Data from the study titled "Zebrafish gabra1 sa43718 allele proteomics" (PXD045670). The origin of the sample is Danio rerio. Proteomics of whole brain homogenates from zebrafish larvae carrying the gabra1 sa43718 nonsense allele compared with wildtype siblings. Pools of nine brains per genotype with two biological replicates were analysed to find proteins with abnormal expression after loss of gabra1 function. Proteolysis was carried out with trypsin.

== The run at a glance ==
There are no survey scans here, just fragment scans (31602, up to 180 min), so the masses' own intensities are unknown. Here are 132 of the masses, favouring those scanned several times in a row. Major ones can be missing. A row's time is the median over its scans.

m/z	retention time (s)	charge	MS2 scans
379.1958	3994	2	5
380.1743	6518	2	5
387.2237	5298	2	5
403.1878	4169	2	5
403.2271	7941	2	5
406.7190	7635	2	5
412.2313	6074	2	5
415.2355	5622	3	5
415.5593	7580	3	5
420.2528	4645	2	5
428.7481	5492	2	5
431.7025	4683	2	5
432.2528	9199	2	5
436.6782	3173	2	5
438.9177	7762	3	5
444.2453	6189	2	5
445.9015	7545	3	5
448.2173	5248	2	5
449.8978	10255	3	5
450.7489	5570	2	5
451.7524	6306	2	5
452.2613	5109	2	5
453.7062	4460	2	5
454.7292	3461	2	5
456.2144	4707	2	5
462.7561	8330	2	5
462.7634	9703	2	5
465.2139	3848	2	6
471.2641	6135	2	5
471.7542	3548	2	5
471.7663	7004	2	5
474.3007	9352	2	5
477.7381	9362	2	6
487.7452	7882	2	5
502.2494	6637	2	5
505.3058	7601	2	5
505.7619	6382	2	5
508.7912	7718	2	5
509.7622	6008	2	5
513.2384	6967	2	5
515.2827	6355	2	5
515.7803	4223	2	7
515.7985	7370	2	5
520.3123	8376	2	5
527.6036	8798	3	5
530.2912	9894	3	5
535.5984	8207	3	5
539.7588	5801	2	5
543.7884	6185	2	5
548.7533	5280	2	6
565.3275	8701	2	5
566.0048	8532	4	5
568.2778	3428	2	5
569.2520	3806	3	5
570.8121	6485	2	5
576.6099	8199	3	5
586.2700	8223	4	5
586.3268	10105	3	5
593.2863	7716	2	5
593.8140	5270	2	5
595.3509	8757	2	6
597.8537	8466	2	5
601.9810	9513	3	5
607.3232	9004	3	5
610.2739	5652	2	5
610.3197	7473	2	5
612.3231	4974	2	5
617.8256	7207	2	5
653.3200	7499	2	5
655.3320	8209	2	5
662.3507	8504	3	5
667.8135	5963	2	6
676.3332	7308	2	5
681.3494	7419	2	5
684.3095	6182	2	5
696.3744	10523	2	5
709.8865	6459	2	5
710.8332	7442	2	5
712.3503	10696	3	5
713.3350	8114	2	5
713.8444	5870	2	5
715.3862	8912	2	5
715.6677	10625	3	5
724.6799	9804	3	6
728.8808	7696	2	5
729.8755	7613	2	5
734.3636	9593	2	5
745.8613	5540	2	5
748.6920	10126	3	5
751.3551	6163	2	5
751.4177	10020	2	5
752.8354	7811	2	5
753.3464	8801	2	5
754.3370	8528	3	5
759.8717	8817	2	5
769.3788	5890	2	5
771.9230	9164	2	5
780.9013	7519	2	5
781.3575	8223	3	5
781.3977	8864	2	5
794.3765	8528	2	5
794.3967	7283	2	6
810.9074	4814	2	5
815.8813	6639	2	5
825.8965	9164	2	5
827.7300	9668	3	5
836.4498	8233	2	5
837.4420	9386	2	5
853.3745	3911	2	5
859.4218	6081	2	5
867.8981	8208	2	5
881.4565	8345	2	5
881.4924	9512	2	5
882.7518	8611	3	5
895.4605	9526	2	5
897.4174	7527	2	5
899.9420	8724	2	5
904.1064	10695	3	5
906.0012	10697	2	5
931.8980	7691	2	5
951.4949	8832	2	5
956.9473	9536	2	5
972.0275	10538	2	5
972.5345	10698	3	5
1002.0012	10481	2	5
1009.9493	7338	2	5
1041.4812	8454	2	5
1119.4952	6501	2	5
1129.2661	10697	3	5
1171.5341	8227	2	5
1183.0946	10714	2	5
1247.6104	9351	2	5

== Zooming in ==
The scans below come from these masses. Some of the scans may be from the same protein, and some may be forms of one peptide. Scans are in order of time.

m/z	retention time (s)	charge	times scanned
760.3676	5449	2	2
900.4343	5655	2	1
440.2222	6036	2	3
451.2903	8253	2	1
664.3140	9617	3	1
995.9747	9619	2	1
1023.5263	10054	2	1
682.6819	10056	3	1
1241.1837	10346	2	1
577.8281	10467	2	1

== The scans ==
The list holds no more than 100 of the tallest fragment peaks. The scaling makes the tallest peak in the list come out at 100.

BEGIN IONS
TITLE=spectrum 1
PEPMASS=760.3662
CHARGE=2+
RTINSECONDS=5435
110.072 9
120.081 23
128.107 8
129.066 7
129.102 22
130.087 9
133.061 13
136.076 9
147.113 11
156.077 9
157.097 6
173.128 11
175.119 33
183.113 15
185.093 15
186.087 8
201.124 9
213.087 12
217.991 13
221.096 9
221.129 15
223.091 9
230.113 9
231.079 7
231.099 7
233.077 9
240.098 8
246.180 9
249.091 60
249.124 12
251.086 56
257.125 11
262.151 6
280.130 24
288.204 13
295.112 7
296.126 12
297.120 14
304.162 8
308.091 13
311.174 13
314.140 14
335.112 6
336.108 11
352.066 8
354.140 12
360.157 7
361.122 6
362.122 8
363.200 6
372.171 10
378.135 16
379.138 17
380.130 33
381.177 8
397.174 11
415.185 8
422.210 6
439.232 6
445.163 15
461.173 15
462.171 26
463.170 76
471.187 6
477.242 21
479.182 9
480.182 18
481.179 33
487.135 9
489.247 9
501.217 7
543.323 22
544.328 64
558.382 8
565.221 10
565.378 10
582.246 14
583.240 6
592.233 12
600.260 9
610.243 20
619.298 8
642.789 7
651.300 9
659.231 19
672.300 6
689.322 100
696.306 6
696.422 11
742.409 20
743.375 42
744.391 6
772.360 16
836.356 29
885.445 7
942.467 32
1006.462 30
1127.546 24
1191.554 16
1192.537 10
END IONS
Putative peptide: VTQGQGLM(ox)PDNTSR
Reliability: very high
Protein: S-(hydroxymethyl)glutathione dehydrogenase (adh5, Q6NXA6)
Assigned peaks: 689.322 y6; 175.119 y1; 942.467 y9-CH4SO; 1006.462 y9; 836.356 y7; 1127.546 y11-CH4SO; 477.242 y4; 772.360 y7-CH4SO; 1191.554 y11; 183.113 b2-H2O; 311.174 b3-H2O; 173.128 a2; 651.300 y12-H2O²⁺; 201.124 b2; 885.445 y8-CH4SO; 672.300 y6-NH3; 363.200 y3; 262.151 y2

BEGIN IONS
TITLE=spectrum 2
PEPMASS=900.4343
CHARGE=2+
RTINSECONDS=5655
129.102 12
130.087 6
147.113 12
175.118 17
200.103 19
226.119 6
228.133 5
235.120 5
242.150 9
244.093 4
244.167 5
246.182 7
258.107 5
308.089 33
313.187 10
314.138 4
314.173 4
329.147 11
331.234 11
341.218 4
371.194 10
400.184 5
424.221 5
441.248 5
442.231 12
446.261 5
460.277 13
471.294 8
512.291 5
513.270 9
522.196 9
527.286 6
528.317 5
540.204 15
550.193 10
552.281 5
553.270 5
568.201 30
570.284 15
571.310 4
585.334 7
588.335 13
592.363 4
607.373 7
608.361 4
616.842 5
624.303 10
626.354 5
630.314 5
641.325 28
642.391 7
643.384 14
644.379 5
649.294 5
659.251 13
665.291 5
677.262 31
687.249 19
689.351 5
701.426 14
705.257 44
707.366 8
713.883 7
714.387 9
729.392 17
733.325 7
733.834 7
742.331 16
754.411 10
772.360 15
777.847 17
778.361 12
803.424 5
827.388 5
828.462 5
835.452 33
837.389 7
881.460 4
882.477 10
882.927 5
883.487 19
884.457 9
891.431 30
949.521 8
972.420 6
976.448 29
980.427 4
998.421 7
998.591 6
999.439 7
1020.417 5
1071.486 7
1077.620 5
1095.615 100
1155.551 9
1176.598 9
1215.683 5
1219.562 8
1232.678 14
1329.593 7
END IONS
Putative peptide: EEDGHHPGLVGSGGPGAVK
Reliability: very high
Protein: Cell cycle control protein (tmem30aa, F1QEI3)
Assigned peaks: 1095.615 y13; 705.257 b6; 677.262 a6; 891.431 parent-H2O²⁺; 568.201 b5; 687.249 b6-H2O; 777.847 b17²⁺; 729.392 y9; 742.331 b16²⁺; 540.204 a5; 1232.678 y14; 147.113 y1; 129.102 y1-H2O; 550.193 b5-H2O; 714.387 y16²⁺ iso1; 471.294 y5; 1329.593 b14; 246.182 y2; 733.325 b16-H2O²⁺; 713.883 y16²⁺; 585.334 y7; 1071.486 b10; 130.087 y1-NH3; 226.119 internal PGA; 972.420 b9; 616.842 y14²⁺; 827.388 b18²⁺; 528.317 y6; 828.462 y10; 228.133 internal GAV; 665.291 b14²⁺; 1077.620 y13-H2O

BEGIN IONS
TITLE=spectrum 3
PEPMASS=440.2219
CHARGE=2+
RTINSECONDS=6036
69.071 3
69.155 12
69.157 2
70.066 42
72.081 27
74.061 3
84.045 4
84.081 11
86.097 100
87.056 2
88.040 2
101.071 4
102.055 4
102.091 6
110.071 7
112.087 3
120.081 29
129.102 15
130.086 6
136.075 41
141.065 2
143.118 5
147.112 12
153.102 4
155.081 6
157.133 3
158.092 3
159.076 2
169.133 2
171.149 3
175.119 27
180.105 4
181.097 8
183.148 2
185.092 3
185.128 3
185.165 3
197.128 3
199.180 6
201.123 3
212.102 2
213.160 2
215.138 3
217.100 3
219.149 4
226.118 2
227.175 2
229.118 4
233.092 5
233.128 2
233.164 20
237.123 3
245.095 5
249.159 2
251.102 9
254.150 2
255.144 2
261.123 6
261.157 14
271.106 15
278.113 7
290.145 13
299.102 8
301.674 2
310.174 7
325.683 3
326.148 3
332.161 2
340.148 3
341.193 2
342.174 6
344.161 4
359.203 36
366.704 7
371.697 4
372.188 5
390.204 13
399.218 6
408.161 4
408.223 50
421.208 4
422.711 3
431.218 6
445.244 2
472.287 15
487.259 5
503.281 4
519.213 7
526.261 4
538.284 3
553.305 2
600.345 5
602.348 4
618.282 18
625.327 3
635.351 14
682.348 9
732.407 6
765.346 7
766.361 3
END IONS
Putative peptide: M(ox)PYIPSR
Reliability: high
Protein: Fibromodulin (fmoda, Q4V9E0)
Assigned peaks: 86.097 immonium L/I; 408.223 parent-CH4SO²⁺; 70.066 immonium P; 136.075 immonium Y; 359.203 y3; 175.119 y1; 472.287 y4; 635.351 y5; 181.097 b2-CH4SO; 366.704 y6²⁺; 732.407 y6; 431.218 parent-H2O²⁺; 342.174 y3-NH3; 245.095 b2; 344.161 b3-CH4SO; 408.161 b3; 217.100 a2; 158.092 y1-NH3; 112.087 immonium R-NH3; 341.193 y3-H2O

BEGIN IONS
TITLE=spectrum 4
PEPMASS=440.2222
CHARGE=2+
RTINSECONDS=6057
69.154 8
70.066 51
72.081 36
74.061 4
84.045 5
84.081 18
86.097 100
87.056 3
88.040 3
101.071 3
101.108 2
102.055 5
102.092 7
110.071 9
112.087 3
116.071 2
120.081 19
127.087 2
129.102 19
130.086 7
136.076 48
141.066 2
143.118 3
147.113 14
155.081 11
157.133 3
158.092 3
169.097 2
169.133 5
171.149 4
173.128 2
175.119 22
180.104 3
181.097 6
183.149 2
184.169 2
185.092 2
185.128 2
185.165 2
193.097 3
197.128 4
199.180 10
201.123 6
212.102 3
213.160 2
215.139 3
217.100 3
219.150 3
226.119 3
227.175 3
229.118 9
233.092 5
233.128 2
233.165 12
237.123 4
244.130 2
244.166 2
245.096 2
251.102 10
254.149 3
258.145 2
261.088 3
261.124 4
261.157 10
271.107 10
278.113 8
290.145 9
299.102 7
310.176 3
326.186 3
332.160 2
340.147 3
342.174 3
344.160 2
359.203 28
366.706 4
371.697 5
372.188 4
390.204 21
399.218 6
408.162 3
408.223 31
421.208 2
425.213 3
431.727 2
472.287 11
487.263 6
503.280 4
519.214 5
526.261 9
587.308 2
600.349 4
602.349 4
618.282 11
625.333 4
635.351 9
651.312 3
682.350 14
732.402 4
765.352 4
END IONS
The same precursor as scan 3 and at about the same time. Shared peaks include scan 3's b2, b3, y1, y3, y4, y5, y6 and y6²⁺.
Putative peptide: M(ox)PYIPSR
Reliability: high
Protein: Fibromodulin (fmoda, Q4V9E0)
Assigned peaks: 86.097 immonium L/I; 70.066 immonium P; 136.076 immonium Y; 408.223 parent-CH4SO²⁺; 359.203 y3; 175.119 y1; 472.287 y4; 635.351 y5; 181.097 b2-CH4SO; 732.402 y6; 366.706 y6²⁺; 408.162 b3; 158.092 y1-NH3; 217.100 a2; 342.174 y3-NH3; 112.087 immonium R-NH3; 245.096 b2; 344.160 b3-CH4SO

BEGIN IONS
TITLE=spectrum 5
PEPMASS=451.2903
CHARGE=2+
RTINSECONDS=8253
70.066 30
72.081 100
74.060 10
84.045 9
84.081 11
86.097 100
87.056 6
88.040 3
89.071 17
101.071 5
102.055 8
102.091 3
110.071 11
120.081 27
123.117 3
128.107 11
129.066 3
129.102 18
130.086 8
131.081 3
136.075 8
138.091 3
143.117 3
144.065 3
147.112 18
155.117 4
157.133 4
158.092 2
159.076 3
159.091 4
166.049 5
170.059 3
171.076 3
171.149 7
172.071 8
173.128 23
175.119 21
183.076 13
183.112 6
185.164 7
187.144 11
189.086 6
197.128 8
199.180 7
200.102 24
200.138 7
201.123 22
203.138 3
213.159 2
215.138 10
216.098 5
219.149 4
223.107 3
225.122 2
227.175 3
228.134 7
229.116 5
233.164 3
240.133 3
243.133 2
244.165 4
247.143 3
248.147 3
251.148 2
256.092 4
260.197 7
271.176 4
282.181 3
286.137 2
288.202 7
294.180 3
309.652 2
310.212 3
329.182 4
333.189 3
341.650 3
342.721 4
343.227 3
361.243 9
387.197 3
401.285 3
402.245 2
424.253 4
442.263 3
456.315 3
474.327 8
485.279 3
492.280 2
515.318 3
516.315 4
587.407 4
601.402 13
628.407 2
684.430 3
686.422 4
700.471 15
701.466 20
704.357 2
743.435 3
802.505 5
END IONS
Putative peptide: VTNILTLK
Reliability: very high
Protein: Polypyrimidine tract-binding protein 2a (ptbp2a, A0A0R4IZG6)
Assigned peaks: 72.081 immonium V; 86.097 immonium L/I; 173.128 a2; 201.123 b2; 147.112 y1; 129.102 y1-H2O; 84.081 immonium K-NH3; 187.144 internal LT-CO; 74.060 immonium T; 215.138 internal LT; 361.243 y3; 130.086 y1-NH3; 474.327 y4; 197.128 internal LT-H2O; 260.197 y2; 199.180 internal IL-CO; 200.138 internal NI-CO; 228.134 internal NI; 87.056 immonium N; 183.112 b2-H2O; 216.098 internal TN; 802.505 y7; 587.407 y5; 329.182 internal TNI; 342.721 y6-NH3²⁺; 684.430 y6-NH3; 442.263 internal TNIL; 227.175 internal IL; 456.315 y4-H2O

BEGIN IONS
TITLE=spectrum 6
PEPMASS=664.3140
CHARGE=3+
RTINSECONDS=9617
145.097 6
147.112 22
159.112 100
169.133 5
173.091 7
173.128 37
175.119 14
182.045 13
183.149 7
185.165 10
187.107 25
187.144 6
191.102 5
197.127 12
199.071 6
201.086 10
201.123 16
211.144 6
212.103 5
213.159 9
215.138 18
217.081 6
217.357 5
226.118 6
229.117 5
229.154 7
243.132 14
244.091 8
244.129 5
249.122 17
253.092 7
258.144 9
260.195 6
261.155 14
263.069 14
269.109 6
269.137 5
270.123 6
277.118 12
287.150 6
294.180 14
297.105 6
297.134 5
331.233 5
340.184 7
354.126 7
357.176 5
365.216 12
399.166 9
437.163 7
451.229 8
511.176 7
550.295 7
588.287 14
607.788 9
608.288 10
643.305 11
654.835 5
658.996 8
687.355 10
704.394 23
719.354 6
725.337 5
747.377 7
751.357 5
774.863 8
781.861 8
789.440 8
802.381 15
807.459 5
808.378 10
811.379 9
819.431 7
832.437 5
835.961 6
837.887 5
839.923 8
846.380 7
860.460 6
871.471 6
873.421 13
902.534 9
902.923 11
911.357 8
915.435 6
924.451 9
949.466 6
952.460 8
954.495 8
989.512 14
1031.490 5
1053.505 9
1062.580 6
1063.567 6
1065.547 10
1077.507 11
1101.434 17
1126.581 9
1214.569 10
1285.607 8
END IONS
Putative peptide: SVLENYAHEEDPIEAFK
Reliability: high
Protein: Mitochondrial import inner membrane translocase subunit TIM50 (timm50, Q6NWD4)
Assigned peaks: 159.112 a2; 187.107 b2; 704.394 y6; 147.112 y1; 294.180 y2; 365.216 y3; 1077.507 y9; 643.305 y11²⁺; 902.923 y15²⁺; 1214.569 y10; 608.288 y10²⁺ iso1; 607.788 y10²⁺; 781.861 y13²⁺; 1285.607 y11; 952.460 y16²⁺; 511.176 internal HEED; 846.380 y14²⁺; 819.431 y7; 340.184 internal PIE; 357.176 internal LEN

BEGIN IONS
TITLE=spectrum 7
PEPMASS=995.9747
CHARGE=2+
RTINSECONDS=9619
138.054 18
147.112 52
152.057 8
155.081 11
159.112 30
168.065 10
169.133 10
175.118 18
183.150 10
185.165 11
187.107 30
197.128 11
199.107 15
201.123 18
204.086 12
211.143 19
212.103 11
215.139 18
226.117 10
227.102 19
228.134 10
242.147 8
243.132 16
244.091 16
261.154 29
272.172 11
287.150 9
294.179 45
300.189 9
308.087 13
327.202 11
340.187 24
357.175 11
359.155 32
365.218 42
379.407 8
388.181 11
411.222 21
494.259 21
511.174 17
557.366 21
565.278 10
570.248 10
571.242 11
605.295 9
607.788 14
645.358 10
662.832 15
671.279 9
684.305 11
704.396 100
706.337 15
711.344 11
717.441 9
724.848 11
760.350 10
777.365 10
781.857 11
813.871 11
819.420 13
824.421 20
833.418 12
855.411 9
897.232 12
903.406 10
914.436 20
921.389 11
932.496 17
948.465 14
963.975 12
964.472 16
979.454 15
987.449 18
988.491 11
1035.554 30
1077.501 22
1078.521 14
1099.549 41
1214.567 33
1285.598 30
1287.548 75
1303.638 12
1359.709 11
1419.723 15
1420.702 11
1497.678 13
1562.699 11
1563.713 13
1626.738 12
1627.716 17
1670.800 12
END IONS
The same neutral mass as scan 6, at another charge and at about the same time. The peaks in common include scan 6's y3, y6, y7, y9, y10, y10²⁺, y11 and y13²⁺.
Putative peptide: SVLENYAHEEDPIEAFK
Reliability: very high
Protein: Mitochondrial import inner membrane translocase subunit TIM50 (timm50, Q6NWD4)
Assigned peaks: 704.396 y6; 1287.548 b11; 147.112 y1; 294.179 y2; 365.218 y3; 1214.567 y10; 187.107 b2; 1285.598 y11; 159.112 a2; 340.187 internal PIE; 1077.501 y9; 494.259 y4; 411.222 b4-H2O; 914.436 b8; 211.143 internal PI; 215.139 internal LE-CO; 987.449 parent-NH3²⁺; 511.174 internal HEED; 243.132 internal LE; 244.091 internal EN; 706.337 b6; 607.788 y10²⁺; 948.465 y8; 1497.678 b13; 819.420 y7; 1563.713 y13 iso1; 1626.738 b14; 1562.699 y13; 357.175 internal LEN; 781.857 y13²⁺; 813.871 b14²⁺; 777.365 b7; 183.150 internal PI-CO; 760.350 b7-NH3; 300.189 b3

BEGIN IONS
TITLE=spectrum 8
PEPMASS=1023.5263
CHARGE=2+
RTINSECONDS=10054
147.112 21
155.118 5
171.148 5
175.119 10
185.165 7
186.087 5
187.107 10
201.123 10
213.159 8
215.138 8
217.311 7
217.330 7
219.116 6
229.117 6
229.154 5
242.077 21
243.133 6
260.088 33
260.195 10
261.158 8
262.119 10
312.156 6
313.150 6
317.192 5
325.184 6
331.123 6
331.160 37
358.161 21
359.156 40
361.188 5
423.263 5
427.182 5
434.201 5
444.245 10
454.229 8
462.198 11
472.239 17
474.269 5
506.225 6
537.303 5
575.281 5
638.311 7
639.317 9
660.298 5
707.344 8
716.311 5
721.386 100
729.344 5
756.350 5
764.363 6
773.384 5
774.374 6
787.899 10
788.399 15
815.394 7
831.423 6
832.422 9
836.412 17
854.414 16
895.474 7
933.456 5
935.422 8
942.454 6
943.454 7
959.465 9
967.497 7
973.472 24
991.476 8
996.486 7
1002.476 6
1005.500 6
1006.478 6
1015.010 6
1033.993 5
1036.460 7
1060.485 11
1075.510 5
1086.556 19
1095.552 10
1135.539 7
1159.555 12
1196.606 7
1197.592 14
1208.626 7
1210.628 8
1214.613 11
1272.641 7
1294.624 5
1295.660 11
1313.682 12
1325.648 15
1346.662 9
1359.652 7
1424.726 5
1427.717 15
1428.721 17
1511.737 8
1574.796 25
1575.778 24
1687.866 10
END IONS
Putative peptide: GSDVIFNVQLHDPSNYLK
Reliability: high
Protein: Glycoprotein (transmembrane) nmb (gpnmb, E7F7J7)
Assigned peaks: 721.386 y6; 359.156 b4; 331.160 a4; 260.088 b3; 1574.796 y13; 973.472 y8; 147.112 y1; 242.077 b3-H2O; 1086.556 y9; 836.412 y7; 472.239 b5; 1428.721 y12 iso1; 1427.717 y12; 788.399 y13²⁺ iso1; 1325.648 b12; 1197.592 y10-NH3; 1313.682 y11; 462.198 internal PSNY; 1214.613 y10; 262.119 internal FN; 260.195 y2; 787.899 y13²⁺; 444.245 a5; 1687.866 y14; 832.422 b8; 454.229 b5-H2O; 1210.628 b11; 213.159 internal VI; 261.158 internal IF; 943.454 b9-NH3; 1196.606 y10-H2O; 815.394 b8-NH3; 185.165 internal VI-CO; 1015.010 parent-NH3²⁺; 575.281 internal PSNYL; 361.188 internal FNV; 537.303 y4; 423.263 y3; 474.269 internal VIFN

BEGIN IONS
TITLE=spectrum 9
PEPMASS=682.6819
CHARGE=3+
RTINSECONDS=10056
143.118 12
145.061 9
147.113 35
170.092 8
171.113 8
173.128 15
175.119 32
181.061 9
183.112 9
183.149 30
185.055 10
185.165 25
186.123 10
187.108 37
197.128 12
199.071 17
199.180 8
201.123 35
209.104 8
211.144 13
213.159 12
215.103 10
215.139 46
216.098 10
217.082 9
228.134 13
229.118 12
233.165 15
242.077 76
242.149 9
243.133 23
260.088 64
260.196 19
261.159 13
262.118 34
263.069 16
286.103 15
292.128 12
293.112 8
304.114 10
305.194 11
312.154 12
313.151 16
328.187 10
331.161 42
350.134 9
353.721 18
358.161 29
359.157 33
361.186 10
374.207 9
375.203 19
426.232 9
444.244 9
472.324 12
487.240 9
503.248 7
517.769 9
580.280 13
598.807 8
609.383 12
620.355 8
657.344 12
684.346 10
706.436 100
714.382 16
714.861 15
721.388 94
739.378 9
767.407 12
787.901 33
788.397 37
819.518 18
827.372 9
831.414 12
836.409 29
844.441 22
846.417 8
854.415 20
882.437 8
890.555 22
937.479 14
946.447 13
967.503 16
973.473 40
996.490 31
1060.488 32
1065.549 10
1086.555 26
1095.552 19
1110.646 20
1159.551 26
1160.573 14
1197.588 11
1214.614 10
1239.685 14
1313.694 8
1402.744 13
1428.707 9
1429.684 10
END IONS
The same neutral mass as scan 8, in a different charge state and at about the same time. Recurring here: that scan's y2, y6, y7, y8, y9, y10, y11 and y13²⁺.
Putative peptide: GSDVIFNVQLHDPSNYLK
Reliability: very high
Protein: Glycoprotein (transmembrane) nmb (gpnmb, E7F7J7)
Assigned peaks: 721.388 y6; 242.077 b3-H2O; 260.088 b3; 331.161 a4; 973.473 y8; 788.397 y13²⁺ iso1; 147.113 y1; 787.901 y13²⁺; 359.157 b4; 836.409 y7; 1086.555 y9; 844.441 y14²⁺; 260.196 y2; 375.203 internal IFN; 657.344 y11²⁺; 1197.588 y10-NH3; 1214.614 y10; 361.186 internal FNV; 328.187 internal DVI; 487.240 y8²⁺; 145.061 b2; 598.807 y10-H2O²⁺; 1313.694 y11

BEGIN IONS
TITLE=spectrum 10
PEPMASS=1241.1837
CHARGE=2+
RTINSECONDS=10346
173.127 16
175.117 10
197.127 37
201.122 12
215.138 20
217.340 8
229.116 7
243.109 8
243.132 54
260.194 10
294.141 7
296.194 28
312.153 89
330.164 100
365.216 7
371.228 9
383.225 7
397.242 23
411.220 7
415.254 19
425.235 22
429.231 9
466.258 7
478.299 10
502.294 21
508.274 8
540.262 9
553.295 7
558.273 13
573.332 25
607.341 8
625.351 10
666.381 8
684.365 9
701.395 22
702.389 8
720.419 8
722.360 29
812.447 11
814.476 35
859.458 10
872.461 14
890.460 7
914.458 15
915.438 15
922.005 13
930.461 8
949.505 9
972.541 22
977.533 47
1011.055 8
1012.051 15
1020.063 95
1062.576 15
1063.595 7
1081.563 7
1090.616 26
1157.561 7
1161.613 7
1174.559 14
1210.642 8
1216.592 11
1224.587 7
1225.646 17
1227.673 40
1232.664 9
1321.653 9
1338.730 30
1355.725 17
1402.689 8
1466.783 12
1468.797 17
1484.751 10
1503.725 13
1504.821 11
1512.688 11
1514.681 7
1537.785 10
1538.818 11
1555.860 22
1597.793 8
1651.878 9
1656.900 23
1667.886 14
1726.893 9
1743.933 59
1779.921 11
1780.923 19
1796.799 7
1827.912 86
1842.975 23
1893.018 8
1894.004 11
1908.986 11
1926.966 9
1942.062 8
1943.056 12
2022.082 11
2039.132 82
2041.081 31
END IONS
Putative peptide: LESIPVVSTSLQHLYLQANQIK
Reliability: high
Protein: Fibromodulin (fmoda, Q4V9E0)
Assigned peaks: 330.164 b3; 1020.063 y18²⁺; 312.153 b3-H2O; 2039.132 y18; 1743.933 y15; 243.132 b2; 977.533 y8; 1227.673 y10; 197.127 internal PV; 814.476 y7; 1338.730 y11-NH3; 296.194 internal PVV; 1090.616 y9; 573.332 y5; 1842.975 y16; 1656.900 y14; 397.242 internal SIPV; 1555.860 y13; 701.395 y6; 425.235 b4-H2O; 502.294 y4; 215.138 a2; 1355.725 y11; 1468.797 y12; 173.127 internal SI-CO; 1667.886 b15; 872.461 y15²⁺; 922.005 y16²⁺; 1943.056 y17 iso1; 201.122 internal SI; 1504.821 b14; 2022.082 y18-NH3; 1538.818 y13-NH3; 260.194 y2; 1726.893 y15-NH3; 684.365 y6-NH3; 371.228 y3-NH3; 1232.664 parent-NH3²⁺; 1942.062 y17; 1011.055 y18-H2O²⁺; 1210.642 y10-NH3; 720.419 b7-H2O; 243.109 internal NQ; 383.225 internal PVVS

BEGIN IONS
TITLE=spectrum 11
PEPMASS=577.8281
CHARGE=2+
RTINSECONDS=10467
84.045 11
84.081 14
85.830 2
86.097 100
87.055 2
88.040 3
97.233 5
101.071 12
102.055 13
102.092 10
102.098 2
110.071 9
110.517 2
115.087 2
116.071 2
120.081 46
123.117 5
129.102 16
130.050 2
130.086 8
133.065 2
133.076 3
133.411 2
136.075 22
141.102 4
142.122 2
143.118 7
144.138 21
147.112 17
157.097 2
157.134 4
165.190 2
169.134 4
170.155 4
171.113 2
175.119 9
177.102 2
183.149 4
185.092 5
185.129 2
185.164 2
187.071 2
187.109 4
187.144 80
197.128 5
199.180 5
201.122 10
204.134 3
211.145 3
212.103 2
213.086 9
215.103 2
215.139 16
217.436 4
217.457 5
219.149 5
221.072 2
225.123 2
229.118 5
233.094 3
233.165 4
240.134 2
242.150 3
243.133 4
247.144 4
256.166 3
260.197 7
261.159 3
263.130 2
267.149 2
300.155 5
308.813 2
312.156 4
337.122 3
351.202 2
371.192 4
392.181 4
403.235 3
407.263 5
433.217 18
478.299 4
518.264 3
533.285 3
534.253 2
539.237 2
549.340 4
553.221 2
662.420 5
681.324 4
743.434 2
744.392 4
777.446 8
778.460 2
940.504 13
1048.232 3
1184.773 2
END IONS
Putative peptide: TLYDLAAFLK
Reliability: very high
Protein: Mitochondrial import inner membrane translocase subunit TIM50 (timm50, Q6NWD4)
Assigned peaks: 86.097 immonium L/I; 187.144 a2; 120.081 immonium F; 136.075 immonium Y; 147.112 y1; 215.139 b2; 129.102 y1-H2O; 84.081 immonium K-NH3; 940.504 y8; 201.122 internal DL-CO; 777.446 y7; 130.086 y1-NH3; 260.197 y2; 197.128 b2-H2O; 407.263 y3; 662.420 y6; 229.118 internal DL; 300.155 internal DLA; 549.340 y5; 478.299 y4; 157.134 internal LA-CO; 392.181 internal LYD; 233.165 internal FL-CO; 371.192 internal DLAA; 261.159 internal FL; 88.040 immonium D; 403.235 internal LAAF; 256.166 internal LAA; 185.129 internal LA

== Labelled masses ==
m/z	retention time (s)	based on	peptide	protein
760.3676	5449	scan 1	VTQGQGLM(ox)PDNTSR	adh5
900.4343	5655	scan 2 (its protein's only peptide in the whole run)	EEDGHHPGLVGSGGPGAVK	tmem30aa (rests on one peptide)
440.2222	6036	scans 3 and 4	M(ox)PYIPSR	fmoda
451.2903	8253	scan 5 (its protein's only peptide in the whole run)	VTNILTLK	ptbp2a (rests on one peptide)
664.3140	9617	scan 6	SVLENYAHEEDPIEAFK	timm50
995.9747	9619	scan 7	SVLENYAHEEDPIEAFK	timm50
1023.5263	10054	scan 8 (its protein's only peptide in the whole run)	GSDVIFNVQLHDPSNYLK	gpnmb (rests on one peptide)
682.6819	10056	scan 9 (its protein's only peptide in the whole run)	GSDVIFNVQLHDPSNYLK	gpnmb (rests on one peptide)
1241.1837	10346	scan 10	LESIPVVSTSLQHLYLQANQIK	fmoda
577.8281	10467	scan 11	TLYDLAAFLK	timm50

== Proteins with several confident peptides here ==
- Scans 3, 4 and 10: 2 peptides of Fibromodulin (fmoda, Q4V9E0). These scans cover residues 68-74 and 271-292 of its 342 residues.
- Scans 6, 7 and 11: 2 peptides of Mitochondrial import inner membrane translocase subunit TIM50 (timm50, Q6NWD4). These scans cover residues 310-319 and 331-347 of its 387 residues.